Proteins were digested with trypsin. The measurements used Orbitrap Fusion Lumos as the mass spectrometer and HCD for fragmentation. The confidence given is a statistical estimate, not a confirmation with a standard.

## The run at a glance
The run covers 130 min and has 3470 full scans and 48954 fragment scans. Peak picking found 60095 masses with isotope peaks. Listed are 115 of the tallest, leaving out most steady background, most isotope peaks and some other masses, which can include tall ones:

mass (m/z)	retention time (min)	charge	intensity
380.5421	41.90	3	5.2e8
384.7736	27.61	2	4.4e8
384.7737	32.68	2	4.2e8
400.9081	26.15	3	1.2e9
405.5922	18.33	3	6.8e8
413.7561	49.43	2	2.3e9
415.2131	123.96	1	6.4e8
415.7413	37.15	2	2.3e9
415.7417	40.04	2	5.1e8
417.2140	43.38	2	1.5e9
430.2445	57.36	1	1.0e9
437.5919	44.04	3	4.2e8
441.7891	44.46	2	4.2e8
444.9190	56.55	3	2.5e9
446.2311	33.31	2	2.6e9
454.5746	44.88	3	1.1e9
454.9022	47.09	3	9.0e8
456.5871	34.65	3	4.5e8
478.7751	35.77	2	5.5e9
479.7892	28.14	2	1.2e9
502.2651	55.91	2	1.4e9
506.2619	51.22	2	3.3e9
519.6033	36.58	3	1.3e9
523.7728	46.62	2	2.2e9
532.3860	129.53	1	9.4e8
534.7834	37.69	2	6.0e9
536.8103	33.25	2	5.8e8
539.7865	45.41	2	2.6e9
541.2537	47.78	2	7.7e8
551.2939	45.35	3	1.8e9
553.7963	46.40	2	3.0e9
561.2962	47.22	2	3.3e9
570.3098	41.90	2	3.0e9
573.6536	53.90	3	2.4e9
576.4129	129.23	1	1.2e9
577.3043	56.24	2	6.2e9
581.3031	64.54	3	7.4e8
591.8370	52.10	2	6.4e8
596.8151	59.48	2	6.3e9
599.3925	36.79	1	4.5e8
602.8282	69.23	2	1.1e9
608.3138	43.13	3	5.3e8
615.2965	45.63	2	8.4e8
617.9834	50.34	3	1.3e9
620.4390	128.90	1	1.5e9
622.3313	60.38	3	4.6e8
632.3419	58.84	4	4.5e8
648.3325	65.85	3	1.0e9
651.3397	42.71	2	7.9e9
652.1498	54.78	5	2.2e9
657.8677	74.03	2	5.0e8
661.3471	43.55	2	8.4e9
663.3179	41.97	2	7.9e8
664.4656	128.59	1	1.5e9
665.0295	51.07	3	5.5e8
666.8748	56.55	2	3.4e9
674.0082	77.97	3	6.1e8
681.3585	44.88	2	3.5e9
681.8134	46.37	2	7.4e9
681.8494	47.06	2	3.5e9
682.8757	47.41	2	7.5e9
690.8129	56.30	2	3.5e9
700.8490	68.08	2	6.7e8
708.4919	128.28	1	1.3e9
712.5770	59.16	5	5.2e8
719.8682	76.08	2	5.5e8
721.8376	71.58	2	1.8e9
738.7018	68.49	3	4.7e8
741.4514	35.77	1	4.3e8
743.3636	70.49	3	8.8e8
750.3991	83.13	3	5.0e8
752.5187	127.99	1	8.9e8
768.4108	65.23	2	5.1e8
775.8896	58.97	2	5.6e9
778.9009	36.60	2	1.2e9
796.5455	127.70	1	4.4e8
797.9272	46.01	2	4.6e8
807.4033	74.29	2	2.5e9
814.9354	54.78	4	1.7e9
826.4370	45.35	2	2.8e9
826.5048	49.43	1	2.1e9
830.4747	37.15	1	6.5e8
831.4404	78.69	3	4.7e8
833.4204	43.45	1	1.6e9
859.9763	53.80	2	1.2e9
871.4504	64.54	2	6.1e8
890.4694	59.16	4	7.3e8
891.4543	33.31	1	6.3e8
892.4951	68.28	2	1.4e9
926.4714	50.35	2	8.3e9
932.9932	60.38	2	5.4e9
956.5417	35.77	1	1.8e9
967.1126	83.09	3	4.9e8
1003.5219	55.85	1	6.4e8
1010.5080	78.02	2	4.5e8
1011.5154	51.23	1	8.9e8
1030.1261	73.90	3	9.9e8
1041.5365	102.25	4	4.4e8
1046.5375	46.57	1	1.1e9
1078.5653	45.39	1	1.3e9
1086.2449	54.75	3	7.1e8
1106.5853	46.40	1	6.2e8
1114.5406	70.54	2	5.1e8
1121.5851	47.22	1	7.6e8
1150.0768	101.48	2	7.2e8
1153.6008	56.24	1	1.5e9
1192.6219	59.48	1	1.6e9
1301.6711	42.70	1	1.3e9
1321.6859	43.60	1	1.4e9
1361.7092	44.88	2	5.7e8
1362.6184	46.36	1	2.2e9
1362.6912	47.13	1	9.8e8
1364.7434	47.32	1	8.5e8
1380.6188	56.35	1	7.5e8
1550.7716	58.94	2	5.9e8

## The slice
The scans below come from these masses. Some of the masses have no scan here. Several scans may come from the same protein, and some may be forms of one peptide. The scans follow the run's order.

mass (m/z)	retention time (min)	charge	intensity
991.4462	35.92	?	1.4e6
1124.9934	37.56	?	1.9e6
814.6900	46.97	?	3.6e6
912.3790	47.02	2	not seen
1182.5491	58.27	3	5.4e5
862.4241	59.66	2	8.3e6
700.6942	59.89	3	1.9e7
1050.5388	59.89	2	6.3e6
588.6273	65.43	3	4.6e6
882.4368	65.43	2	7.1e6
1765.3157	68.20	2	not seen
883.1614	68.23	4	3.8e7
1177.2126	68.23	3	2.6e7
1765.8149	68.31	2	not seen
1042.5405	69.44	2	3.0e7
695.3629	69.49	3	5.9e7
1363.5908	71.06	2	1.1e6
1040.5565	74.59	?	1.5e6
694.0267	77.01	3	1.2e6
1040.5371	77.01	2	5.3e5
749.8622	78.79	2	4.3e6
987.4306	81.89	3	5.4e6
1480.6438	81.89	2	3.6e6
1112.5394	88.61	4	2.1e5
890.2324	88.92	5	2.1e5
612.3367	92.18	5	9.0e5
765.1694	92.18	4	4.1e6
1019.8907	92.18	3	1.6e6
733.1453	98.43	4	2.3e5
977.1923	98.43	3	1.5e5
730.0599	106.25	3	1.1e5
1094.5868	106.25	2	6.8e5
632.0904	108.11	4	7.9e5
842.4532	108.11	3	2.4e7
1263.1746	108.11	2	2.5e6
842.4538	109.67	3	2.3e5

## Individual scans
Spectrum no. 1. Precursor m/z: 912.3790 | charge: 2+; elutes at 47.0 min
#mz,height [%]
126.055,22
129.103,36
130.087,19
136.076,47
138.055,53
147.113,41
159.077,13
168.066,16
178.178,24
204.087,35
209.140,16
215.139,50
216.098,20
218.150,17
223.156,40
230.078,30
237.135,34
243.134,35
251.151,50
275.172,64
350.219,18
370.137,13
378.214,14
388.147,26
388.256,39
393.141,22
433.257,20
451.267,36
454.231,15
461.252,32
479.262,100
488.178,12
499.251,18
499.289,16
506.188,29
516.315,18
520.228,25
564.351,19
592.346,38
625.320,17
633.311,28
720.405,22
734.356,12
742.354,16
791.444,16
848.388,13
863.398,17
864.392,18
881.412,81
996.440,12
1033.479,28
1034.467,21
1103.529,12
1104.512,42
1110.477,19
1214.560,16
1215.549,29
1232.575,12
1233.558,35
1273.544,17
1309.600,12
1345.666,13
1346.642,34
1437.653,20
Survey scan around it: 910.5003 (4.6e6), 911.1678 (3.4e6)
Ion assignments: 499.251 (y4), 881.412 (y8), 996.440 (y9 +D), 1110.477 (y10 +N), 1273.544 (y11 +Y), 159.077 (b2 +GT), 388.147 (b4 +ND), 863.398 (y8-H2O), 864.392 (y8-NH3), 370.137 (b4-H2O), 136.076 (imm. Y)
Candidate sequences: {"GTNDYYNDPNGNHLTE": "probable"}

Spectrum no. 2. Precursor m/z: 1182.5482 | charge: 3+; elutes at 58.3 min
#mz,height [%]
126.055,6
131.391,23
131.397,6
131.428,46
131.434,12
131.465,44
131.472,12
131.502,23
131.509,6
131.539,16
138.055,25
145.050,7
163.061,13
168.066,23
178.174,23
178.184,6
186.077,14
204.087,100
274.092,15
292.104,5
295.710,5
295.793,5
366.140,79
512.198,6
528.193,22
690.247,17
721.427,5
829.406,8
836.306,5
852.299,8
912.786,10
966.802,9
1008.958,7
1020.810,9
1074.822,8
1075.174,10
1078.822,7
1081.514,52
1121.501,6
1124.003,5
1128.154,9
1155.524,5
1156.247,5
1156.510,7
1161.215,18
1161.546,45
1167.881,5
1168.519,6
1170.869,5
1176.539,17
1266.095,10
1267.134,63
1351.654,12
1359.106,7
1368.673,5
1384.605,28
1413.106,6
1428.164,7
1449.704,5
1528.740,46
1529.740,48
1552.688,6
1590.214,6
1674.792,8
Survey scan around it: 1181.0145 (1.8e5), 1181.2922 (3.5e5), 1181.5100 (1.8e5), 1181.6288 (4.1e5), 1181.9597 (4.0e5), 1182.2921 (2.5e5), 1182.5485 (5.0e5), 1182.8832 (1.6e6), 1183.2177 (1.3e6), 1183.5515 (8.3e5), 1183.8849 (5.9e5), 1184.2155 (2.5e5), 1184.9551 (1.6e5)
Ion assignments: 721.427 (y6), 1081.514 (y19++), 1359.106 (y23++), 1552.688 (y27++), 829.406 (b8), 1155.524 (b10 +YY), 1384.605 (b12 +ND), 1008.958 (b18++), 1124.003 (b20++ +TE), 1413.106 (b25++), 1161.215 (p-CH4SO+++), 1176.539 (p-H2O+++), 1161.546 (p-CH4SO+++ iso1)
Candidate sequences: {"AIEKGTNDYYNDPNGNHLTESQM[+15.9949]TDLINYAK": "possible"}

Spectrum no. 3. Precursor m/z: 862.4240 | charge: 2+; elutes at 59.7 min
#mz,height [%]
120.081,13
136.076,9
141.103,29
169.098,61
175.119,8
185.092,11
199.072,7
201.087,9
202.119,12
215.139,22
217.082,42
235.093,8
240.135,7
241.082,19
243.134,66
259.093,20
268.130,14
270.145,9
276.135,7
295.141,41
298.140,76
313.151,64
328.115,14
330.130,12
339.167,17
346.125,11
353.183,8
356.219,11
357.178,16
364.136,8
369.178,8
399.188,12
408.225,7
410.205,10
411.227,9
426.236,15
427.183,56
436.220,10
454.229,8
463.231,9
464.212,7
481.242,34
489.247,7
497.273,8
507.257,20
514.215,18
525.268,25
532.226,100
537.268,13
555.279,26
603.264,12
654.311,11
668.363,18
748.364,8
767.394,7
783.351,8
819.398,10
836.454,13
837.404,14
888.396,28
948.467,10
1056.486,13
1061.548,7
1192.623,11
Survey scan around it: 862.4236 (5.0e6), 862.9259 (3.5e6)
Ion assignments: 235.093 (y2 +ES), 364.136 (y3 +E), 532.226 (y5 +PA), 603.264 (y6 +A), 888.396 (y9 +PST), 1056.486 (y11 +PA), 243.134 (b2 +LE), 356.219 (b3 +I), 668.363 (b6 +PSQ), 836.454 (b8 +PA), 1192.623 (b12), 217.082 (y2-H2O), 346.125 (y3-H2O), 514.215 (y5-H2O), 215.139 (a2), 240.135 (APA internal), 270.145 (TAP internal), 295.141 (PSQ-H2O internal), 298.140 (PAE internal), 313.151 (PSQ internal), 330.130 (AEE internal), 353.183 (PAPS internal), 357.178 (APST internal), 369.178 (APAE internal), 410.205 (PSQP internal), 426.236 (IPSQ internal), 427.183 (PAEE internal), 454.229 (PAPST internal), 481.242 (PSQPA internal), 525.268 (PAPSTA internal)
Candidate sequences: {"LEIPSQPAPSTAPAEES": "confident"}

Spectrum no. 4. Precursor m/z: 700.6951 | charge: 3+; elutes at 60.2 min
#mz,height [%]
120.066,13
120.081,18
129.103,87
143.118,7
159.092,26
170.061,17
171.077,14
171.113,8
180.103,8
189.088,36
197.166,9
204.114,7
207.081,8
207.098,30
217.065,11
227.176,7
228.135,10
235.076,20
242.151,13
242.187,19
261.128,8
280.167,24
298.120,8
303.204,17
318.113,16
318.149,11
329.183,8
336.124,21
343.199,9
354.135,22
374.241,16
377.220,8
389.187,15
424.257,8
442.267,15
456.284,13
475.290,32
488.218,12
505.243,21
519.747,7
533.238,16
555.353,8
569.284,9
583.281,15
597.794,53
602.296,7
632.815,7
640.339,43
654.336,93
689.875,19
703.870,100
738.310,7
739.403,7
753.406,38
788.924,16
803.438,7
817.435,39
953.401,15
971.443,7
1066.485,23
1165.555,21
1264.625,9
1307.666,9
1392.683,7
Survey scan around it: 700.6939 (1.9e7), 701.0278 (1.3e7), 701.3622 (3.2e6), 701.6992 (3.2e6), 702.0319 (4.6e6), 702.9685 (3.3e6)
Ion assignments: 120.066 (y1 +T), 207.098 (y2 +S), 354.135 (y3 +M[+15.9949]), 242.187 (b2 +KL), 569.284 (b11++), 597.794 (b12++ +G), 1307.666 (b13 +L), 654.336 (b13++), 703.870 (b14++ +V), 753.406 (b15++ +V), 788.924 (b16++ +A), 817.435 (b17++ +G), 189.088 (y2-H2O), 336.124 (y3-H2O), 143.118 (GL-CO internal), 171.113 (GL internal), 207.081 (M[+15.9949]S-CO internal), 217.065 (M[+15.9949]S-H2O internal), 228.135 (VAG internal), 235.076 (M[+15.9949]S internal), 242.151 (AGL internal), 261.128 (LM[+15.9949] internal), 318.149 (GLM[+15.9949] internal), 329.183 (SAGL internal), 389.187 (AGLM[+15.9949] internal)
Candidate sequences: {"KLPETGTHDSAGLVVAGLM[+15.9949]ST": "confident"}

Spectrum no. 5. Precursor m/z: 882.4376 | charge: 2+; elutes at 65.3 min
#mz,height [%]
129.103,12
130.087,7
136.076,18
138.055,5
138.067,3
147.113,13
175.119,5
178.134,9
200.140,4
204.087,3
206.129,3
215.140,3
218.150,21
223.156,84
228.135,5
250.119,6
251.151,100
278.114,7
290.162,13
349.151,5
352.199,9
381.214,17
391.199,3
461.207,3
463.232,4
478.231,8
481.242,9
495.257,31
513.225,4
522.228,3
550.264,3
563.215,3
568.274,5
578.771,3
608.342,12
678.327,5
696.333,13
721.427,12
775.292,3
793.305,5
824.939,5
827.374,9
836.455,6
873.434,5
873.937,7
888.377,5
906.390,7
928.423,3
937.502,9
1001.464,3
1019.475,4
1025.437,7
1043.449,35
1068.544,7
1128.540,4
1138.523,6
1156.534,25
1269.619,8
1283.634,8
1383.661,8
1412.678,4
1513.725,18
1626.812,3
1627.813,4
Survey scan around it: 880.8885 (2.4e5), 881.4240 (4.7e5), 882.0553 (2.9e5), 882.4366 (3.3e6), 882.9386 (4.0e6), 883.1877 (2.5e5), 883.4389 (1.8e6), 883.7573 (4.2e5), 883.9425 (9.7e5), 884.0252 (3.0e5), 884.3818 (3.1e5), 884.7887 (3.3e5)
Ion assignments: 147.113 (y1 +K), 218.150 (y2 +A), 381.214 (y3 +Y), 495.257 (y4 +N), 608.342 (y5 +I), 721.427 (y6 +L), 836.455 (y7 +D), 937.502 (y8 +T), 1068.544 (y9 +M), 1283.634 (y11 +SQ), 1412.678 (y12 +E), 1513.725 (y13 +T), 1626.812 (y14 +L), 251.151 (b2 +HL), 352.199 (b3 +T), 481.242 (b4 +E), 568.274 (b5 +S), 696.333 (b6 +Q), 827.374 (b7 +M), 928.423 (b8 +T), 1043.449 (b9 +D), 522.228 (b9++), 1156.534 (b10 +L), 578.771 (b10++), 1269.619 (b11 +I), 1383.661 (b12 +N), 129.103 (y1-H2O), 130.087 (y1-NH3), 200.140 (y2-H2O), 478.231 (y4-NH3), 463.232 (b4-H2O), 550.264 (b5-H2O), 678.327 (b6-H2O), 1025.437 (b9-H2O), 513.225 (b9-H2O++), 1138.523 (b10-H2O), 223.156 (a2), 1128.540 (a10), 873.434 (p-H2O++), 215.140 (LT internal), 228.135 (IN internal), 250.119 (NY-CO internal), 278.114 (NY internal), 349.151 (NYA internal), 391.199 (INY internal), 461.207 (MTDL internal), 136.076 (imm. Y), 873.937 (p-H2O++ iso1), 1627.813 (y14 iso1)
Candidate sequences: {"HLTESQMTDLINYAK": "confident"}

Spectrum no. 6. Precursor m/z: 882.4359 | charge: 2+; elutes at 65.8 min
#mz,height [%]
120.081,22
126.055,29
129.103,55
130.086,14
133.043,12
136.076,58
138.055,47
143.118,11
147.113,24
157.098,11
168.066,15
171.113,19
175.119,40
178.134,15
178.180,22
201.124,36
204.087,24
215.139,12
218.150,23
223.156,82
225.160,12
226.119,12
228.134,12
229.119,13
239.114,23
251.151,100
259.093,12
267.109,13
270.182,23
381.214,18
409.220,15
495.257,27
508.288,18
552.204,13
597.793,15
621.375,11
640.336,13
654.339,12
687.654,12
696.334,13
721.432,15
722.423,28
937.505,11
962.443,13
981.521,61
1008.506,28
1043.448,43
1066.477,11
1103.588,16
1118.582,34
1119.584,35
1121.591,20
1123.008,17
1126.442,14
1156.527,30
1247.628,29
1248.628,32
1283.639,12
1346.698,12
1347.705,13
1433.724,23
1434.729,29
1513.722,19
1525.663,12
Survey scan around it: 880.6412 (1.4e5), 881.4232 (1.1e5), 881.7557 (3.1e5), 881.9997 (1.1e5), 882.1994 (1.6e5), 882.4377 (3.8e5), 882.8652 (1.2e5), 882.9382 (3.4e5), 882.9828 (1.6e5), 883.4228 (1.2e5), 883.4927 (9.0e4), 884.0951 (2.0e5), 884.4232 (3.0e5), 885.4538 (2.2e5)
The same precursor as scan 5 and at about the same time. Recurring here: scan 5's y1, y2, y3, y4, y6, y8, y11 and y13.
Ion assignments: 147.113 (y1 +K), 218.150 (y2 +A), 381.214 (y3 +Y), 495.257 (y4 +N), 721.432 (y6 +LI), 937.505 (y8 +TD), 1283.639 (y11 +SQM), 1513.722 (y13 +TE), 251.151 (b2 +HL), 696.334 (b6), 1043.448 (b9 +MTD), 1156.527 (b10 +L), 129.103 (y1-H2O), 130.086 (y1-NH3), 201.124 (y2-NH3), 223.156 (a2), 136.076 (imm. Y)
Candidate sequences: {"HLTESQMTDLINYAK": "confident"}

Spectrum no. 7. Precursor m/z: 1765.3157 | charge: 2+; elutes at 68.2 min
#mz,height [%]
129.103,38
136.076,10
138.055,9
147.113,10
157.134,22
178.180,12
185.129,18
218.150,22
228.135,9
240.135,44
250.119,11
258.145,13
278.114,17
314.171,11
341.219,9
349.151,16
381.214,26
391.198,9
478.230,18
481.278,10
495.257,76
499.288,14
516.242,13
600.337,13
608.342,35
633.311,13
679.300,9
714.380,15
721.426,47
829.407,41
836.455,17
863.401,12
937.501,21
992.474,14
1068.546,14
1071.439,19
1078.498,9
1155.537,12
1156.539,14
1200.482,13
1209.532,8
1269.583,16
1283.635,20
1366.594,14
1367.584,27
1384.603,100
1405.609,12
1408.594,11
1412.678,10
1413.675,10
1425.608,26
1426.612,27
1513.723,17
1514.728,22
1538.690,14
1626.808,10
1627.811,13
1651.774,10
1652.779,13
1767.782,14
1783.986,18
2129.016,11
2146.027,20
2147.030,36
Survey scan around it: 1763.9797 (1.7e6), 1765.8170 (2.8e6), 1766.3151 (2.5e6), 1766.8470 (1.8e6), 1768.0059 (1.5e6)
Compared with scan 5, the neutral mass is about 1765.76 Da heavier. The peaks in common include scan 5's y6, y7, y8, y9, y11, y12, y13 and y14.
Ion assignments: 147.113 (y1 +K), 218.150 (y2 +A), 381.214 (y3 +Y), 495.257 (y4 +N), 608.342 (y5 +I), 721.426 (y6 +L), 836.455 (y7 +D), 937.501 (y8 +T), 1068.546 (y9 +M), 1283.635 (y11 +SQ), 1412.678 (y12 +E), 1513.723 (y13 +T), 1626.808 (y14 +L), 2146.027 (y19), 185.129 (b2 +AI), 314.171 (b3 +E), 499.288 (b5 +KG), 600.337 (b6 +T), 714.380 (b7 +N), 829.407 (b8 +D), 992.474 (b9 +Y), 1155.537 (b10 +Y), 1269.583 (b11 +N), 1384.603 (b12 +D), 129.103 (y1-H2O), 478.230 (y4-NH3), 2129.016 (y19-NH3), 481.278 (b5-H2O), 1366.594 (b12-H2O), 1367.584 (b12-NH3), 157.134 (a2), 228.135 (IN internal), 240.135 (EK-H2O internal), 250.119 (YN-CO internal), 258.145 (EK internal), 278.114 (YN internal), 341.219 (LIN internal), 349.151 (NYA internal), 391.198 (INY internal), 633.311 (PNGNHL internal), 136.076 (imm. Y), 1156.539 (b10 iso1), 1413.675 (y12 iso1), 1514.728 (y13 iso1), 1627.811 (y14 iso1), 2147.030 (y19 iso1)
Candidate sequences: {"AIEKGTNDYYNDPNGNHLTESQMTDLINYAK": "confident"}

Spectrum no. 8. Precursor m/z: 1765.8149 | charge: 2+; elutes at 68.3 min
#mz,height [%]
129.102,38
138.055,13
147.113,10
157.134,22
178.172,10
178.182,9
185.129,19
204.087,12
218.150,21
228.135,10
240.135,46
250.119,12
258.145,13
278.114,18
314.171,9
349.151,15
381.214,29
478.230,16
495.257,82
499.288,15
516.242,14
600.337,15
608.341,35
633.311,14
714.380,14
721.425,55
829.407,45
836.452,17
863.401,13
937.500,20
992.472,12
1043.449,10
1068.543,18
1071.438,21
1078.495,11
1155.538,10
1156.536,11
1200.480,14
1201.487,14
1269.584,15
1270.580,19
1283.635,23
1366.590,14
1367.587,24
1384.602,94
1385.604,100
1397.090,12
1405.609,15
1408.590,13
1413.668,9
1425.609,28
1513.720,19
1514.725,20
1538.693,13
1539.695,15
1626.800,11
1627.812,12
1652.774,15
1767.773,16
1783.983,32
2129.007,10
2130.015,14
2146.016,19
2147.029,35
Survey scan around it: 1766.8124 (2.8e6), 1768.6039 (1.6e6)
Relative to scan 7, the neutral mass is about 1.00 Da heavier. Recurring here: that scan's y5, y6, y7, y8, y9, y11, y13 and y14. Shifted by that mass: scan 7's y19 to 2147.029.
Ion assignments: 147.113 (y1 +K), 218.150 (y2 +A), 381.214 (y3 +Y), 495.257 (y4 +N), 608.341 (y5 +I), 721.425 (y6 +L), 836.452 (y7 +D), 937.500 (y8 +T), 1068.543 (y9 +M), 1283.635 (y11 +SQ), 1513.720 (y13 +TE), 1626.800 (y14 +L), 2147.029 (y19), 185.129 (b2 +AI), 314.171 (b3 +E), 499.288 (b5 +KG), 600.337 (b6 +T), 714.380 (b7 +N), 829.407 (b8 +D), 992.472 (b9 +Y), 1155.538 (b10 +Y), 1269.584 (b11 +N), 1384.602 (b12 +D), 1405.609 (b25++), 129.102 (y1-H2O), 478.230 (y4-NH3), 2129.007 (y19-H2O), 1366.590 (b12-H2O), 1367.587 (b12-NH3), 1397.090 (b25-NH3++), 157.134 (a2), 228.135 (IN internal), 240.135 (EK-H2O internal), 250.119 (YN-CO internal), 258.145 (EK internal), 278.114 (YN internal), 349.151 (NYA internal), 1156.536 (b10 iso1), 1270.580 (b11 iso1), 1385.604 (b12 iso1), 1514.725 (y13 iso1), 1627.812 (y14 iso1), 2130.015 (y19-H2O iso1)
Candidate sequences: {"AIEKGTNDYYNDPN[+0.9840]GNHLTESQMTDLINYAK": "possible", "AIEKGTNDYYNDPNGN[+0.9840]HLTESQMTDLINYAK": "unlikely", "AIEKGTNDYYNDPNGNHLTESQMTDLINYAK selected as M+1": "unlikely"}

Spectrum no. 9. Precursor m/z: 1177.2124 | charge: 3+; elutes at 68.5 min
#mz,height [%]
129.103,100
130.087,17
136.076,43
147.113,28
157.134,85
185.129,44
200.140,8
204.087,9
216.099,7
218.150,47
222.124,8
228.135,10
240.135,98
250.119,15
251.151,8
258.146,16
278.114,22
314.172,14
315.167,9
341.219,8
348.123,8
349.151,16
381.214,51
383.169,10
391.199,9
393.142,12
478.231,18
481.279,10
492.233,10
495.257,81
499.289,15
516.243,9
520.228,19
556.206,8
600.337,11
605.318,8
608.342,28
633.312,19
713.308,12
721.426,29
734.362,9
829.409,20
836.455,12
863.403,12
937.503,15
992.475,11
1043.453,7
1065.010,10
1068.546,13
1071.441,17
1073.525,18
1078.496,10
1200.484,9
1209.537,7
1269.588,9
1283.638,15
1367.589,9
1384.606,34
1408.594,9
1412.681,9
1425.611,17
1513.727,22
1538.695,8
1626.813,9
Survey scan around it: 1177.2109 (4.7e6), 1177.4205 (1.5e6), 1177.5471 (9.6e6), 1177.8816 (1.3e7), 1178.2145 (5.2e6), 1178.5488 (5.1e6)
The same neutral mass as scan 7, at another charge and at about the same time. The peaks in common include scan 7's y6, y7, y8, y9, y11, y12, y13 and y14.
Ion assignments: 147.113 (y1 +K), 218.150 (y2 +A), 381.214 (y3 +Y), 495.257 (y4 +N), 608.342 (y5 +I), 721.426 (y6 +L), 836.455 (y7 +D), 937.503 (y8 +T), 1068.546 (y9 +M), 1283.638 (y11 +SQ), 1412.681 (y12 +E), 1513.727 (y13 +T), 1626.813 (y14 +L), 1073.525 (y19++), 185.129 (b2 +AI), 314.172 (b3 +E), 499.289 (b5 +KG), 600.337 (b6 +T), 829.409 (b8 +ND), 992.475 (b9 +Y), 1269.588 (b11 +YN), 1384.606 (b12 +D), 129.103 (y1-H2O), 130.087 (y1-NH3), 200.140 (y2-H2O), 478.231 (y4-NH3), 633.312 (y11-H2O++), 1065.010 (y19-NH3++), 481.279 (b5-H2O), 1367.589 (b12-NH3), 157.134 (a2), 216.099 (TN internal), 228.135 (IN internal), 240.135 (EK-H2O internal), 250.119 (YN-CO internal), 251.151 (HL internal), 258.146 (EK internal), 278.114 (YN internal), 315.167 (EKG internal), 341.219 (LIN internal), 348.123 (MTD internal), 349.151 (NYA internal), 383.169 (PNGN internal), 391.199 (INY internal), 393.142 (NDY internal), 520.228 (PNGNH internal), 556.206 (NDYY internal), 136.076 (imm. Y)
Candidate sequences: {"AIEKGTNDYYNDPNGNHLTESQMTDLINYAK": "confident"}

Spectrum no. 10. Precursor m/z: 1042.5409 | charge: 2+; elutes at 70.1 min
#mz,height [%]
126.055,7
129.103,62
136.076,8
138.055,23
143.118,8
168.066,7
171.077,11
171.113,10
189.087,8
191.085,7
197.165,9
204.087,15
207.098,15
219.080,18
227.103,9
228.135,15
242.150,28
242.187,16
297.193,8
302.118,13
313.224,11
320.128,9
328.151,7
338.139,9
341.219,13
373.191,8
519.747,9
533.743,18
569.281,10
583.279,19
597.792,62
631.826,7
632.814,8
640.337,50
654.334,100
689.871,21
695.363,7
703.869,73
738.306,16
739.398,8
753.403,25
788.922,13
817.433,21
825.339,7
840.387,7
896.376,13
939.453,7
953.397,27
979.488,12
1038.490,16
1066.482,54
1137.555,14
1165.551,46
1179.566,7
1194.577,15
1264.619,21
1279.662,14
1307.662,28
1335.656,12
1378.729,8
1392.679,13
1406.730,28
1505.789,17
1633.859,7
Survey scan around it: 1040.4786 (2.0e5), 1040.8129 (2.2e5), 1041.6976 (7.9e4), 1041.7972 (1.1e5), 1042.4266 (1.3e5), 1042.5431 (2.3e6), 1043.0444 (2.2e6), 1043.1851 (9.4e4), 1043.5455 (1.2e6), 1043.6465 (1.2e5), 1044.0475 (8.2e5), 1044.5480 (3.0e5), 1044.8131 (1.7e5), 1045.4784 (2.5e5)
Relative to scan 4, the neutral mass is about 16.00 Da lighter. Recurring here: scan 4's b12++, b13, b13++, b14++, b15++, b16++, b17++ and y2. Shifted by that mass: scan 4's y3 to 338.139.
Ion assignments: 207.098 (y2 +ST), 338.139 (y3 +M), 242.187 (b2 +KL), 979.488 (b9), 1137.555 (b11 +SA), 569.281 (b11++), 1194.577 (b12 +G), 597.792 (b12++), 1307.662 (b13 +L), 654.334 (b13++), 1406.730 (b14 +V), 703.869 (b14++), 1505.789 (b15 +V), 753.403 (b15++), 788.922 (b16++ +A), 1633.859 (b17 +G), 817.433 (b17++), 189.087 (y2-H2O), 320.128 (y3-H2O), 1279.662 (a13), 1378.729 (a14), 143.118 (GL-CO internal), 171.113 (GL internal), 191.085 (MS-CO internal), 219.080 (MS internal), 227.103 (PE internal), 228.135 (VAG internal), 242.150 (AGL internal), 328.151 (PET internal), 341.219 (AGLV internal), 373.191 (AGLM internal)
Candidate sequences: {"KLPETGTHDSAGLVVAGLMST": "confident"}

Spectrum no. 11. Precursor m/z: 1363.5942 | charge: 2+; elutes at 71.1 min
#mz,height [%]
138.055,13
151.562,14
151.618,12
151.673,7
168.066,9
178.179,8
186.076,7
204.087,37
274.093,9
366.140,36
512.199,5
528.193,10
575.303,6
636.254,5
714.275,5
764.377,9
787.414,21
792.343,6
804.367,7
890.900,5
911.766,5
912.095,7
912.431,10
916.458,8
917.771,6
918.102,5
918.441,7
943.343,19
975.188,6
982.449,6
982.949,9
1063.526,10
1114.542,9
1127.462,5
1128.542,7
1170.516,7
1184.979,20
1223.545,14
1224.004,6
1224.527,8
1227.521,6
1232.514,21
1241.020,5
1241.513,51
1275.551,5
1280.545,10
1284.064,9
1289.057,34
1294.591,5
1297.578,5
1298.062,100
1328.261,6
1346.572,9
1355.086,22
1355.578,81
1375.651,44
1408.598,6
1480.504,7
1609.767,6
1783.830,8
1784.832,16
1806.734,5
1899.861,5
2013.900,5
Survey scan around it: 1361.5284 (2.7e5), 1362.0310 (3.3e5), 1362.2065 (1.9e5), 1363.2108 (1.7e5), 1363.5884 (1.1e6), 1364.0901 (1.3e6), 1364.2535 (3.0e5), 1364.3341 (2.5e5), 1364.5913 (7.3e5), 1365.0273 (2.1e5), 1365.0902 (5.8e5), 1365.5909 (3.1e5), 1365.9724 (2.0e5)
Ion assignments: 575.303 (y5), 1783.830 (y16), 1227.521 (y21++), 714.275 (b6), 943.343 (b8 +ND), 1241.020 (b22++), 1275.551 (y22-H2O++), 1232.514 (b22-NH3++), 1289.057 (b23-NH3++), 1784.832 (y16 iso1)
Candidate sequences: {"GTNDYYNDPNGNHLTESQMTDLIN": "likely"}

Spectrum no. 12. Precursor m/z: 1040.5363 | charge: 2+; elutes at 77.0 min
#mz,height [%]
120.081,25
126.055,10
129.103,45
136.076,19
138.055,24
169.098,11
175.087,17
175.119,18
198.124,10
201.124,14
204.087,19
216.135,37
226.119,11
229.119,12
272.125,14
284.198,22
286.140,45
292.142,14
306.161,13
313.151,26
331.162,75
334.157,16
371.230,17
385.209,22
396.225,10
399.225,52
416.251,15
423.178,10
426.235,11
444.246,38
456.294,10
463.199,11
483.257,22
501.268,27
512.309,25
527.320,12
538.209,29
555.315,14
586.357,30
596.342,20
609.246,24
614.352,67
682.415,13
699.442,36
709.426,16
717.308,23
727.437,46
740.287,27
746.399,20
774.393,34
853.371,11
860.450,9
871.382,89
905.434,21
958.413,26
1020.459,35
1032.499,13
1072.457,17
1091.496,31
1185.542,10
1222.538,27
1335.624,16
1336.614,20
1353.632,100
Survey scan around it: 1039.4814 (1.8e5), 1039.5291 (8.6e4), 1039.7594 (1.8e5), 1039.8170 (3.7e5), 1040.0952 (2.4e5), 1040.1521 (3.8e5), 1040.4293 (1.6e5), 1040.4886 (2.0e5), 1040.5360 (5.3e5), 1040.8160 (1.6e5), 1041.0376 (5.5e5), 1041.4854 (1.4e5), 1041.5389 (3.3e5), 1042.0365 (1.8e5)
Ion assignments: 717.308 (y6), 871.382 (y8 +PG), 958.413 (y9 +S), 1072.457 (y10 +N), 1185.542 (y11 +I), 1353.632 (y13 +PA), 216.135 (b2 +SK), 331.162 (b3 +D), 444.246 (b4 +I), 501.268 (b5 +G), 614.352 (b6 +L), 727.437 (b7 +I), 853.371 (y8-H2O), 1335.624 (y13-H2O), 1336.614 (y13-NH3), 198.124 (b2-H2O), 313.151 (b3-H2O), 426.235 (b4-H2O), 483.257 (b5-H2O), 596.342 (b6-H2O), 709.426 (b7-H2O), 416.251 (a4), 586.357 (a6), 699.442 (a7), 169.098 (PA internal), 201.124 (DI-CO internal), 229.119 (DI internal), 284.198 (IGL internal), 286.140 (DIG internal), 292.142 (PGH internal), 396.225 (PAIN internal), 399.225 (DIGL internal), 538.209 (PGHMD internal), 609.246 (PGHMDA internal)
Candidate sequences: {"SKDIGLIPAINSPGHMDAML": "confident"}

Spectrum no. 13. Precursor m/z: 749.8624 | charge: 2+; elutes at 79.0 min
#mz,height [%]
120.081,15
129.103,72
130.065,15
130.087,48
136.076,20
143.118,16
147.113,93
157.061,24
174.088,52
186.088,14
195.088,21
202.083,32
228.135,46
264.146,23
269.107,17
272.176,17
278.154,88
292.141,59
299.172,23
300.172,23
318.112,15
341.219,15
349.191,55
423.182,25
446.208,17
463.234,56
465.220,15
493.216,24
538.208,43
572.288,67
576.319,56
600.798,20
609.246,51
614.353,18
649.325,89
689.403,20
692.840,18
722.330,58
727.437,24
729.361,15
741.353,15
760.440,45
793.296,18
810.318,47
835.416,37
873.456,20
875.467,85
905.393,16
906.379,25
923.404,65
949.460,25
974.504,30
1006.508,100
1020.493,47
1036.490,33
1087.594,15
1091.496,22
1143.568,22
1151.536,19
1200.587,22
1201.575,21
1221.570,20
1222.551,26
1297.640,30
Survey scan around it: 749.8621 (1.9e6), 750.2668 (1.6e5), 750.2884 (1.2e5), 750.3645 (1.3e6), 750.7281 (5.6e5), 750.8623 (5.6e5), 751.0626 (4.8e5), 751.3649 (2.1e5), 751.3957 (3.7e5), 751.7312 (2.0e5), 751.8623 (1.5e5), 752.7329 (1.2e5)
Ion assignments: 147.113 (y1 +K), 278.154 (y2 +M), 349.191 (y3 +A), 463.234 (y4 +N), 576.319 (y5 +L), 689.403 (y6 +I), 760.440 (y7 +A), 875.467 (y8 +D), 1006.508 (y9 +M), 1143.568 (y10 +H), 572.288 (y10++), 1200.587 (y11 +G), 600.798 (y11++), 1297.640 (y12 +P), 649.325 (y12++), 692.840 (y13++ +S), 202.083 (b2 +NS), 493.216 (b5 +PGH), 810.318 (b8 +MDA), 923.404 (b9 +I), 1036.490 (b10 +L), 1221.570 (b12 +NA), 129.103 (y1-H2O), 130.087 (y1-NH3), 446.208 (y4-NH3), 793.296 (b8-NH3), 905.393 (b9-H2O), 906.379 (b9-NH3), 174.088 (a2), 465.220 (a5), 741.353 (p-NH3++), 186.088 (NA internal), 195.088 (GH internal), 228.135 (LN internal), 269.107 (HM internal), 292.141 (PGH internal), 299.172 (LNA internal), 318.112 (MDA internal), 341.219 (ILN internal), 423.182 (PGHM internal), 538.208 (PGHMD internal), 609.246 (PGHMDA internal)
Candidate sequences: {"NSPGHMDAILNAMK": "confident"}

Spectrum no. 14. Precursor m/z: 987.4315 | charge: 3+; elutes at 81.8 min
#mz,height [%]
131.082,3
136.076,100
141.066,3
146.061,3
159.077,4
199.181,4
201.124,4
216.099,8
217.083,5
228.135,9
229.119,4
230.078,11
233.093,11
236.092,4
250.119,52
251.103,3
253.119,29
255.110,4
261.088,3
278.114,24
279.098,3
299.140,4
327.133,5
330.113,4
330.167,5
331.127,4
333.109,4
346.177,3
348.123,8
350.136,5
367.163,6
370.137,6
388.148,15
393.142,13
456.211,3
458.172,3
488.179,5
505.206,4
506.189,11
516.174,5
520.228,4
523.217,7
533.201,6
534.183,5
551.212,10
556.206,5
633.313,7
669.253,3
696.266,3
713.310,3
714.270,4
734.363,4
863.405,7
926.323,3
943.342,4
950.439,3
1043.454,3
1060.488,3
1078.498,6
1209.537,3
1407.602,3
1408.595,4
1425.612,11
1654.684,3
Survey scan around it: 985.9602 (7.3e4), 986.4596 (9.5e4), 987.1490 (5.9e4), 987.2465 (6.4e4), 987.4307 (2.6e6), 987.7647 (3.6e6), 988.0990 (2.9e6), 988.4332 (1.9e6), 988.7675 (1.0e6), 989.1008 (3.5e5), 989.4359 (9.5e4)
Ion assignments: 253.119 (y2 +YA), 367.163 (y3 +N), 159.077 (b2 +GT), 388.148 (b4 +ND), 551.212 (b5 +Y), 714.270 (b6 +Y), 943.342 (b8 +ND), 350.136 (y3-NH3), 141.066 (b2-H2O), 255.110 (b3-H2O), 370.137 (b4-H2O), 533.201 (b5-H2O), 534.183 (b5-NH3), 696.266 (b6-H2O), 926.323 (b8-NH3), 131.082 (a2), 523.217 (a5), 201.124 (DL-CO internal), 216.099 (TN internal), 217.083 (ES internal), 228.135 (IN internal), 229.119 (DL internal), 230.078 (ND internal), 250.119 (YN-CO internal), 251.103 (DY-CO internal), 278.114 (YN internal), 279.098 (DY internal), 299.140 (YY-CO internal), 327.133 (YY internal), 330.113 (MTD-H2O internal), 330.167 (TDL internal), 331.127 (TND internal), 348.123 (MTD internal), 393.142 (NDY internal), 520.228 (PNGNH internal), 556.206 (NDYY internal), 633.313 (PNGNHL internal), 136.076 (imm. Y)
Candidate sequences: {"GTNDYYNDPNGNHLTESQMTDLINYA": "probable"}

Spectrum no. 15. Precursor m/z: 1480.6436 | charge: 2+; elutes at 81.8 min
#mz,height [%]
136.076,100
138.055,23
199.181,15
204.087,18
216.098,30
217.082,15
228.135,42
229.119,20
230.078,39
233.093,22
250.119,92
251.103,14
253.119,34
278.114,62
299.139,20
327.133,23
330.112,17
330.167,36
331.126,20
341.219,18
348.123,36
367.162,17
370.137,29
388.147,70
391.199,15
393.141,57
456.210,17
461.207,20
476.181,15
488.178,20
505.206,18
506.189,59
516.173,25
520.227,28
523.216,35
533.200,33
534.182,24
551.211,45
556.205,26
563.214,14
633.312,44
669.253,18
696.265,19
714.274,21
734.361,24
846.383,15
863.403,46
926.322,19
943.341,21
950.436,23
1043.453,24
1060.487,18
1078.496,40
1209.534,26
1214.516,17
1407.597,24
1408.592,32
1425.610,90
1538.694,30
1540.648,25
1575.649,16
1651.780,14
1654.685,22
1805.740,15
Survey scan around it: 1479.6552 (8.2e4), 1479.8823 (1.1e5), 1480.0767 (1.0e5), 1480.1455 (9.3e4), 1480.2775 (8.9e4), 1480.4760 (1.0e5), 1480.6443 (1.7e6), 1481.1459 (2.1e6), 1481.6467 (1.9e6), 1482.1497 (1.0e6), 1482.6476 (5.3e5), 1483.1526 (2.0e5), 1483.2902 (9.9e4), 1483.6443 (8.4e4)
Same neutral mass as scan 14, in a different charge state and at about the same time. Recurring here: scan 14's b4, b5, b6, b8, y2 and y3.
Ion assignments: 253.119 (y2 +YA), 367.162 (y3 +N), 388.147 (b4), 551.211 (b5 +Y), 714.274 (b6 +Y), 943.341 (b8 +ND), 1575.649 (b14), 1805.740 (b16 +TE), 370.137 (b4-H2O), 533.200 (b5-H2O), 534.182 (b5-NH3), 696.265 (b6-H2O), 926.322 (b8-NH3), 523.216 (a5), 327.133 (NDP internal), 330.112 (MTD-H2O internal), 330.167 (TDL internal), 331.126 (TND internal), 341.219 (LIN internal), 348.123 (MTD internal), 391.199 (INY internal), 393.141 (NDY internal), 461.207 (MTDL internal), 476.181 (ESQM internal), 520.227 (PNGNH internal), 556.205 (NDYY internal), 633.312 (PNGNHL internal), 136.076 (imm. Y)
Candidate sequences: {"GTNDYYNDPNGNHLTESQMTDLINYA": "probable"}

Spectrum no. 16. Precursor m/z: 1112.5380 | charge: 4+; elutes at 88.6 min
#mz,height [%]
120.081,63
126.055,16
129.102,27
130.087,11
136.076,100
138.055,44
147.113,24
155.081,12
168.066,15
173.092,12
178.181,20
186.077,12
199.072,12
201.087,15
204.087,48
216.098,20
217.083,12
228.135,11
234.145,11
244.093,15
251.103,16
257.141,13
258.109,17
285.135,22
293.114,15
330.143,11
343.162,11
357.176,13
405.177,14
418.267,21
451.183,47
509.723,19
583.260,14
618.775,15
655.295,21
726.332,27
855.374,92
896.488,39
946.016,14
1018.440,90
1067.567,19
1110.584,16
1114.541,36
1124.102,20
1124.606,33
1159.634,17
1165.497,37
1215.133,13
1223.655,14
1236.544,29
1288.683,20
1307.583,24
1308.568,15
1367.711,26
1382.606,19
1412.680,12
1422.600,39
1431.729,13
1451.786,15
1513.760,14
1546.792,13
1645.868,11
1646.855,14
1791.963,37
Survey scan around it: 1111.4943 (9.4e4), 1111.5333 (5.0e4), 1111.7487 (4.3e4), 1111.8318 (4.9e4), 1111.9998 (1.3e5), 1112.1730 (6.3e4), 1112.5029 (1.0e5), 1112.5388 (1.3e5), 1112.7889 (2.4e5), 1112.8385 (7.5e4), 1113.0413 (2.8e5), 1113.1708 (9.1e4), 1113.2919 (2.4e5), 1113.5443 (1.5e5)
Ion assignments: 147.113 (y1 +K), 418.267 (y4 +TAV), 1451.786 (y13), 1791.963 (y16 +PKD), 896.488 (y16++), 946.016 (y17++ +V), 1067.567 (y19++ +NE), 1124.102 (y20++ +L), 1223.655 (y22++ +QA), 1431.729 (y26++), 285.135 (b2 +HF), 655.295 (b6), 726.332 (b7 +A), 855.374 (b8 +E), 1018.440 (b9 +Y), 509.723 (b9++), 1165.497 (b10 +F), 583.260 (b10++), 1236.544 (b11 +A), 618.775 (b11++), 1307.583 (b12 +A), 1422.600 (b13 +D), 129.102 (y1-H2O), 130.087 (y1-NH3), 1215.133 (y22-NH3++), 257.141 (a2), 155.081 (TA-H2O internal), 173.092 (TA internal), 199.072 (ES-H2O internal), 201.087 (AE internal), 216.098 (NE-CO internal), 217.083 (ES internal), 228.135 (LN internal), 244.093 (NE internal), 258.109 (EQ internal), 293.114 (EY internal), 343.162 (NEV internal), 357.176 (LNE internal), 405.177 (FAAD internal), 451.183 (YESA internal), 120.081 (imm. F), 136.076 (imm. Y), 1124.606 (y20++ iso1)
Candidate sequences: {"HFANANAEYFAADYESAEQALNEVPKDLNRYTAESVTAVK": "probable"}

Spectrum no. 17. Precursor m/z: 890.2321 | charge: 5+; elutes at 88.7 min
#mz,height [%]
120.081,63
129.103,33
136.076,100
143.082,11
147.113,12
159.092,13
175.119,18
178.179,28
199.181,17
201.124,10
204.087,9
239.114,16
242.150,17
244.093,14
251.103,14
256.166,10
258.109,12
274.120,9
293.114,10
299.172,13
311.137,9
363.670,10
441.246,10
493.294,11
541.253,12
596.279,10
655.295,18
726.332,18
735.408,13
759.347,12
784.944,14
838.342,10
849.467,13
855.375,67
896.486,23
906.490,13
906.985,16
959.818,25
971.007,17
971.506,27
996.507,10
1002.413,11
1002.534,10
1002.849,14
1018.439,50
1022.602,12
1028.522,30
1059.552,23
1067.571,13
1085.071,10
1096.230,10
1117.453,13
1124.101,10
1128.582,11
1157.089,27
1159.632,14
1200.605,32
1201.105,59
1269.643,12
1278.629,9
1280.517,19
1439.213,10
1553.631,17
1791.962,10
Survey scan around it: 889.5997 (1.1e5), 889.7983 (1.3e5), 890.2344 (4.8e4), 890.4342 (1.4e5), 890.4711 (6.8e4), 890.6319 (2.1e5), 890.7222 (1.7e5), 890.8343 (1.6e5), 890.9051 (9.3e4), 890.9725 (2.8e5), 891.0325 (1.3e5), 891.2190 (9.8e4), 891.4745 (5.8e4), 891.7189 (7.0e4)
Same neutral mass as scan 16, at another charge and at about the same time. Shared peaks include scan 16's b7, b8, b9, y1, y16, y16++, y19++ and y20++.
Ion assignments: 147.113 (y1 +K), 1791.962 (y16), 896.486 (y16++), 1067.571 (y19++ +NEV), 1124.101 (y20++ +L), 1159.632 (y21++ +A), 541.253 (b5), 655.295 (b6 +N), 726.332 (b7 +A), 363.670 (b7++), 855.375 (b8 +E), 1018.439 (b9 +Y), 129.103 (y1-H2O), 201.124 (y4-NH3++), 838.342 (b8-NH3), 258.109 (AAD internal), 299.172 (ALN internal), 120.081 (imm. F), 136.076 (imm. Y)
Candidate sequences: {"HFANANAEYFAADYESAEQALNEVPKDLNRYTAESVTAVK": "probable"}

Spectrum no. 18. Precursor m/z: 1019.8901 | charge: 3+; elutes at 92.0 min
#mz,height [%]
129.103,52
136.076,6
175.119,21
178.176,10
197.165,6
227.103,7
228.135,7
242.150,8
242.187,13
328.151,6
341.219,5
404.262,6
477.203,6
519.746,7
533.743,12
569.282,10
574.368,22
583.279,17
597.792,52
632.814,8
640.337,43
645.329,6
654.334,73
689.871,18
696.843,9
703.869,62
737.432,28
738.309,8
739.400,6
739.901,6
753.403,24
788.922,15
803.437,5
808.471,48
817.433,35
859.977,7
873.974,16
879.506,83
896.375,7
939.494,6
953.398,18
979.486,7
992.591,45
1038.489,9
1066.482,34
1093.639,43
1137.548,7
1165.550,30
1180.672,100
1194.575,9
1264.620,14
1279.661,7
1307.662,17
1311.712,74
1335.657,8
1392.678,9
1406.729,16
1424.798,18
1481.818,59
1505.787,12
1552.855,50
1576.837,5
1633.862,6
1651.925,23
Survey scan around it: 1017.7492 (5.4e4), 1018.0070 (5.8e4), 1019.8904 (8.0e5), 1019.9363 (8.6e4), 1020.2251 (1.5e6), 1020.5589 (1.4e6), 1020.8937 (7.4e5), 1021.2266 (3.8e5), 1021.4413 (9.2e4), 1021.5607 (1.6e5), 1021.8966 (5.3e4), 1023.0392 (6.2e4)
Relative to scan 10, the neutral mass is about 973.58 Da heavier. The peaks in common include scan 10's b13++, b14, b14++, b15, b15++, b16++, b17 and b17++. Moved by the same mass: that scan's y2 to 1180.672 (y11 here), y3 to 1311.712 (y12 here).
Ion assignments: 175.119 (y1 +R), 404.262 (y3 +TK), 574.368 (y5 +GL), 737.432 (y6 +Y), 808.471 (y7 +A), 879.506 (y8 +A), 992.591 (y9 +L), 1093.639 (y10 +T), 1180.672 (y11 +S), 1311.712 (y12 +M), 1424.798 (y13 +L), 1481.818 (y14 +G), 1552.855 (y15 +A), 1651.925 (y16 +V), 242.187 (b2 +KL), 979.486 (b9), 1137.548 (b11 +SA), 569.282 (b11++), 1194.575 (b12 +G), 597.792 (b12++), 1307.662 (b13 +L), 654.334 (b13++), 1406.729 (b14 +V), 703.869 (b14++), 1505.787 (b15 +V), 753.403 (b15++), 1576.837 (b16 +A), 788.922 (b16++), 1633.862 (b17 +G), 817.433 (b17++), 873.974 (b18++ +L), 939.494 (b19++ +M), 645.329 (b13-H2O++), 1279.661 (a13), 227.103 (PE internal), 228.135 (VAG internal), 242.150 (AGL internal), 328.151 (PET internal), 341.219 (AGLV internal), 136.076 (imm. Y)
Candidate sequences: {"KLPETGTHDSAGLVVAGLMSTLAAYGLTKR": "confident"}

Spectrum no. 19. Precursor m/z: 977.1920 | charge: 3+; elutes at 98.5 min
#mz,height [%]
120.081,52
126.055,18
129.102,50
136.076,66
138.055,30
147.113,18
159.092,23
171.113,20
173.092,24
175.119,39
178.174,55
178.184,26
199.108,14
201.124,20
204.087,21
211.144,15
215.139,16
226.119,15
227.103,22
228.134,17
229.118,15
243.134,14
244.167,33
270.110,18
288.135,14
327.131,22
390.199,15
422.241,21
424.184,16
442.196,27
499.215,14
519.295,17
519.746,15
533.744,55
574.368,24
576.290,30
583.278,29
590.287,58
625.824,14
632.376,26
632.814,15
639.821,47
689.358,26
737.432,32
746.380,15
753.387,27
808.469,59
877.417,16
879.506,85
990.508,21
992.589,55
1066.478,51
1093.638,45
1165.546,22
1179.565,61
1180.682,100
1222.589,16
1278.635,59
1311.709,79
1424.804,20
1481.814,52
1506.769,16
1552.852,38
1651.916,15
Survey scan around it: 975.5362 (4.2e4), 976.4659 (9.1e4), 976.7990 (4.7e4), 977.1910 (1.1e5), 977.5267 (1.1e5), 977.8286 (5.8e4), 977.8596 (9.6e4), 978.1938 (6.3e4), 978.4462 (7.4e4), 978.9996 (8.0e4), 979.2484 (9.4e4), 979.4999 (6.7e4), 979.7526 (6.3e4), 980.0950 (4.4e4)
Against scan 18, this peptide measures about 128.09 Da lighter. Shared peaks include that scan's y8, y9, y10, y12, y13, y14, y15 and y16. Shifted by that mass, divided by the ion's charge: that scan's b12 to 1066.478 (b11 here), b12++ to 533.744 (b11++ here), b13 to 1179.565 (b12 here), b13++ to 590.287 (b12++ here), b14 to 1278.635 (b13 here).
Ion assignments: 175.119 (y1 +R), 574.368 (y5), 737.432 (y6 +Y), 808.469 (y7 +A), 879.506 (y8 +A), 992.589 (y9 +L), 1093.638 (y10 +T), 1311.709 (y12 +MS), 1424.804 (y13 +L), 1481.814 (y14 +G), 1552.852 (y15 +A), 1651.916 (y16 +V), 211.144 (b2 +LP), 1066.478 (b11), 533.744 (b11++), 1179.565 (b12 +L), 590.287 (b12++), 1278.635 (b13 +V), 639.821 (b13++), 689.358 (b14++ +V), 753.387 (b16++ +AG), 171.113 (GL internal), 199.108 (PE-CO internal), 215.139 (TL internal), 227.103 (PE internal), 228.134 (VAG internal), 136.076 (imm. Y)
Candidate sequences: {"LPETGTHDSAGLVVAGLMSTLAAYGLTKR": "confident"}

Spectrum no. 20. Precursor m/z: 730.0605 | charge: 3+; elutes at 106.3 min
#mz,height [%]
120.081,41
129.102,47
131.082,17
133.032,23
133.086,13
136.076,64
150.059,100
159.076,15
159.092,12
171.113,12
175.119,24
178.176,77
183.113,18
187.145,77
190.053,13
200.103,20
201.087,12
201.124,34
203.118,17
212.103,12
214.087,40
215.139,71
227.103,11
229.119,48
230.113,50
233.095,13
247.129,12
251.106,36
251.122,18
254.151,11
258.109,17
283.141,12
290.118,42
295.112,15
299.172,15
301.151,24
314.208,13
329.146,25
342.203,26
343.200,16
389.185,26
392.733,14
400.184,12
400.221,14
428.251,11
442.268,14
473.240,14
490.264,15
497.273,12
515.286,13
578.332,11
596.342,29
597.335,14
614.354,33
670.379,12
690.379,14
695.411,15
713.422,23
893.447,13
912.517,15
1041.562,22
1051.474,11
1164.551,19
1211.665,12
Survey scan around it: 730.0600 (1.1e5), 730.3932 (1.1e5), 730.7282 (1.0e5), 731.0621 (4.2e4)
Ion assignments: 150.059 (y1 +M), 251.106 (y2 +T), 215.139 (b2 +TL), 314.208 (b3 +V), 428.251 (b4 +N), 515.286 (b5 +S), 614.354 (b6 +V), 713.422 (b7 +V), 912.517 (b9 +AQ), 1041.562 (b10 +E), 1211.665 (b12 +AV), 233.095 (y2-H2O), 290.118 (y3-H2O), 389.185 (y4-H2O), 497.273 (b5-H2O), 596.342 (b6-H2O), 695.411 (b7-H2O), 187.145 (a2), 283.141 (VNS-H2O internal), 299.172 (VAQ internal), 301.151 (VNS internal), 329.146 (AQE internal), 342.203 (IVE internal), 343.200 (TQI internal), 400.184 (AQEA internal), 400.221 (VNSV internal), 442.268 (VTQI internal)
Candidate sequences: {"TLVNSVVAQEAVTQIVEVGTM": "confident"}

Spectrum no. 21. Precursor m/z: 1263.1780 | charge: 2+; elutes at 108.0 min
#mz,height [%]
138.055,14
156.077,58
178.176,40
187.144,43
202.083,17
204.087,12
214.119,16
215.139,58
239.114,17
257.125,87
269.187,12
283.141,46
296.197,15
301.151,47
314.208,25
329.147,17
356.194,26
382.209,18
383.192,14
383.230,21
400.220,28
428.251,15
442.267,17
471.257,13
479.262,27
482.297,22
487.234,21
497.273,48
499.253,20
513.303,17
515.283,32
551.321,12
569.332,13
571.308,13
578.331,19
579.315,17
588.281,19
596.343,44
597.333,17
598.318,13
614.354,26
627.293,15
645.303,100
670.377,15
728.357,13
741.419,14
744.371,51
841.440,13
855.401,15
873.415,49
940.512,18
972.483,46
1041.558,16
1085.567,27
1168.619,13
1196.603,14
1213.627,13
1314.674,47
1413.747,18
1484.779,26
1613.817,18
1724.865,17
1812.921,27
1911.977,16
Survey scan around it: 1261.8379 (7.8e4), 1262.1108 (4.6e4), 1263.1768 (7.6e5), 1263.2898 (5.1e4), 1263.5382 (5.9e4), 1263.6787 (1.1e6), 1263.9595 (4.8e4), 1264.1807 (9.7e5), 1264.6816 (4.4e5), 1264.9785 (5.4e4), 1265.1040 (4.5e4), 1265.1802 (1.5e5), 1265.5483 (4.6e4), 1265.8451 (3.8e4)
Compared with scan 20, this peptide measures about 337.18 Da heavier. Shared peaks include that scan's b2, b3, b4, b5, b6 and b10. Shifted by that mass: that scan's y1 to 487.234 (y4 here), y2 to 588.281 (y5 here).
Ion assignments: 156.077 (y1 +H), 257.125 (y2 +T), 356.194 (y3 +V), 487.234 (y4 +M), 588.281 (y5 +T), 645.303 (y6 +G), 744.371 (y7 +V), 873.415 (y8 +E), 972.483 (y9 +V), 1085.567 (y10 +I), 1213.627 (y11 +Q), 1314.674 (y12 +T), 1413.747 (y13 +V), 1484.779 (y14 +A), 1613.817 (y15 +E), 1812.921 (y17 +AQ), 1911.977 (y18 +V), 215.139 (b2 +TL), 314.208 (b3 +V), 428.251 (b4 +N), 515.283 (b5 +S), 614.354 (b6 +V), 1041.558 (b10), 239.114 (y2-H2O), 627.293 (y6-H2O), 855.401 (y8-H2O), 1196.603 (y11-NH3), 1724.865 (y16-NH3), 296.197 (b3-H2O), 497.273 (b5-H2O), 596.343 (b6-H2O), 187.144 (a2), 202.083 (NS internal), 214.119 (VN internal), 283.141 (VNS-H2O internal), 301.151 (VNS internal), 329.147 (AQE internal), 400.220 (VNSV internal), 442.267 (VTQI internal)
Candidate sequences: {"TLVNSVVAQEAVTQIVEVGTMVTH": "confident"}

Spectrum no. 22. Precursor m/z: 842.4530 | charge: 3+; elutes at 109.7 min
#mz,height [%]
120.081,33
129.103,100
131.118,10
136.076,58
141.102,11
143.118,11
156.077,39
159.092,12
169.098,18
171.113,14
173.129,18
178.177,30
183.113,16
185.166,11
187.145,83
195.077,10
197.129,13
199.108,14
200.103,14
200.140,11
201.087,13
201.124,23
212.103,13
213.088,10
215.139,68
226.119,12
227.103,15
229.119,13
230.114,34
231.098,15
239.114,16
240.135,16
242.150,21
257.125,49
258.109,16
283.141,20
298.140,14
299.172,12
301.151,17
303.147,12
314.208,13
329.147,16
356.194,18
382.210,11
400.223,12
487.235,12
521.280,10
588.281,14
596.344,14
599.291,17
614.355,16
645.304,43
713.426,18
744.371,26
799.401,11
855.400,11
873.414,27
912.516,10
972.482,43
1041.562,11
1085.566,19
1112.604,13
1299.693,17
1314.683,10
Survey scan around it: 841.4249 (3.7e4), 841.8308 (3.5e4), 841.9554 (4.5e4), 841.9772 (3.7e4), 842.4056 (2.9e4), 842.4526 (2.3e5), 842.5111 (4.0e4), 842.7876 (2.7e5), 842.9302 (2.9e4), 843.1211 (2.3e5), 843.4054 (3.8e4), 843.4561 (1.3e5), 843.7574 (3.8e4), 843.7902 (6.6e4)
Same neutral mass as scan 21, in a different charge state, but 2 min later. Shared peaks include that scan's y4, y5, y6, y7, y8, y9, y10 and y12.
Ion assignments: 156.077 (y1 +H), 257.125 (y2 +T), 356.194 (y3 +V), 487.235 (y4 +M), 588.281 (y5 +T), 645.304 (y6 +G), 744.371 (y7 +V), 873.414 (y8 +E), 972.482 (y9 +V), 1085.566 (y10 +I), 1314.683 (y12 +TQ), 215.139 (b2 +TL), 314.208 (b3 +V), 614.355 (b6 +NSV), 713.426 (b7 +V), 912.516 (b9 +AQ), 1041.562 (b10 +E), 1112.604 (b11 +A), 239.114 (y2-H2O), 855.400 (y8-H2O), 197.129 (b2-H2O), 596.344 (b6-H2O), 187.145 (a2), 143.118 (VA-CO internal), 171.113 (VA internal), 173.129 (VT-CO internal), 183.113 (VT-H2O internal), 200.103 (AQ internal), 201.087 (EA internal), 201.124 (VT internal), 212.103 (TQ-H2O internal), 229.119 (VE internal), 230.114 (TQ internal), 242.150 (QI internal), 258.109 (QE internal), 283.141 (VNS-H2O internal), 299.172 (VAQ internal), 301.151 (VNS internal), 329.147 (AQE internal), 400.223 (VNSV internal)
Candidate sequences: {"TLVNSVVAQEAVTQIVEVGTMVTH": "confident"}

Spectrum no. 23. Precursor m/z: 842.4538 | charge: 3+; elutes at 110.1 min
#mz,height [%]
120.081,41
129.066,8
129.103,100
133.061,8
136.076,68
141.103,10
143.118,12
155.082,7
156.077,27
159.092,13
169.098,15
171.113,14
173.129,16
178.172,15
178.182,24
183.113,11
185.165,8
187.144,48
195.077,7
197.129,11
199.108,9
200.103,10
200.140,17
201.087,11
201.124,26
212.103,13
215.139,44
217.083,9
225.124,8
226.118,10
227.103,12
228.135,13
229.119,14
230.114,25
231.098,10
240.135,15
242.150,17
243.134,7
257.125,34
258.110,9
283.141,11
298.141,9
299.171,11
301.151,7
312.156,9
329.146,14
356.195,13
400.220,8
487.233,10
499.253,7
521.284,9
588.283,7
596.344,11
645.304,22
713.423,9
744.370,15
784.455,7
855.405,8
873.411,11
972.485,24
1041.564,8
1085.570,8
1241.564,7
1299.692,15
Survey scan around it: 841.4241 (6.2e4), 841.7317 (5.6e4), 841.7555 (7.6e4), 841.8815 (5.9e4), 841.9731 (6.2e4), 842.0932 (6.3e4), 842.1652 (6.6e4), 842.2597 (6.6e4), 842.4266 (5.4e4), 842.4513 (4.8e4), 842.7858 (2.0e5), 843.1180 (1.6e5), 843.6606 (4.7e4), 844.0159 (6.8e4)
Same neutral mass as scan 21, at another charge, but 2 min later. Recurring here: that scan's y3, y4, y5, y6, y7, y8, y9 and y10.
Ion assignments: 156.077 (y1 +H), 257.125 (y2 +T), 129.066 (y2++), 356.195 (y3 +V), 487.233 (y4 +M), 588.283 (y5 +T), 645.304 (y6 +G), 744.370 (y7 +V), 873.411 (y8 +E), 972.485 (y9 +V), 1085.570 (y10 +I), 215.139 (b2 +TL), 713.423 (b7), 784.455 (b8 +A), 1041.564 (b10 +QE), 855.405 (y8-H2O), 197.129 (b2-H2O), 596.344 (b6-H2O), 187.144 (a2), 283.141 (VNS-H2O internal), 299.171 (VAQ internal), 301.151 (VNS internal), 329.146 (AQE internal), 400.220 (VNSV internal)
Candidate sequences: {"TLVNSVVAQEAVTQIVEVGTMVTH": "confident"}

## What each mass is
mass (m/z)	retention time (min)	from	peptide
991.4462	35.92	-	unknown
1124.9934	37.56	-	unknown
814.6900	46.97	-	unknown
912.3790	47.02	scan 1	GTNDYYNDPNGNHLTE
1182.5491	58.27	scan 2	AIEKGTNDYYNDPNGNHLTESQM[+15.9949]TDLINYAK (uncertain)
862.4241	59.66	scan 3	LEIPSQPAPSTAPAEES
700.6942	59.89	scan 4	KLPETGTHDSAGLVVAGLM[+15.9949]ST
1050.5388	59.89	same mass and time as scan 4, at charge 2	KLPETGTHDSAGLVVAGLM[+15.9949]ST
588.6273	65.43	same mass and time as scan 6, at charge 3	HLTESQMTDLINYAK
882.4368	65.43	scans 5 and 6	HLTESQMTDLINYAK
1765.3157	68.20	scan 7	AIEKGTNDYYNDPNGNHLTESQMTDLINYAK
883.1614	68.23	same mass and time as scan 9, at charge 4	AIEKGTNDYYNDPNGNHLTESQMTDLINYAK
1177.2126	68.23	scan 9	AIEKGTNDYYNDPNGNHLTESQMTDLINYAK
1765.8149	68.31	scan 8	AIEKGTNDYYNDPN[+0.9840]GNHLTESQMTDLINYAK (modification uncertain)
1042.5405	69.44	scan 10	KLPETGTHDSAGLVVAGLMST
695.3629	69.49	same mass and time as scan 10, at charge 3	KLPETGTHDSAGLVVAGLMST
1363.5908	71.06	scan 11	GTNDYYNDPNGNHLTESQMTDLIN (uncertain)
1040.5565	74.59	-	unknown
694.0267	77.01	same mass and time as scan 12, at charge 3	SKDIGLIPAINSPGHMDAML
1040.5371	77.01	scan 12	SKDIGLIPAINSPGHMDAML
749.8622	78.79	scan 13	NSPGHMDAILNAMK
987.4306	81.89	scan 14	GTNDYYNDPNGNHLTESQMTDLINYA
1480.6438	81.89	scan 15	GTNDYYNDPNGNHLTESQMTDLINYA
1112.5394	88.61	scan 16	HFANANAEYFAADYESAEQALNEVPKDLNRYTAESVTAVK
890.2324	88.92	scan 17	HFANANAEYFAADYESAEQALNEVPKDLNRYTAESVTAVK
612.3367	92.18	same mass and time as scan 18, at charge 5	KLPETGTHDSAGLVVAGLMSTLAAYGLTKR
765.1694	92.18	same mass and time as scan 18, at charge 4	KLPETGTHDSAGLVVAGLMSTLAAYGLTKR
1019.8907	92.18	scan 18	KLPETGTHDSAGLVVAGLMSTLAAYGLTKR
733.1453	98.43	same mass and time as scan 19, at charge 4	LPETGTHDSAGLVVAGLMSTLAAYGLTKR
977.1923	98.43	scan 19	LPETGTHDSAGLVVAGLMSTLAAYGLTKR
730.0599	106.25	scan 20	TLVNSVVAQEAVTQIVEVGTM
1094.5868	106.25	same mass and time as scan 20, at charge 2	TLVNSVVAQEAVTQIVEVGTM
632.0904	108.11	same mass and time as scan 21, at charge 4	TLVNSVVAQEAVTQIVEVGTMVTH
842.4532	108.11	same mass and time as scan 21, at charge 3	TLVNSVVAQEAVTQIVEVGTMVTH
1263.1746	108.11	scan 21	TLVNSVVAQEAVTQIVEVGTMVTH
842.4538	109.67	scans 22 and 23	TLVNSVVAQEAVTQIVEVGTMVTH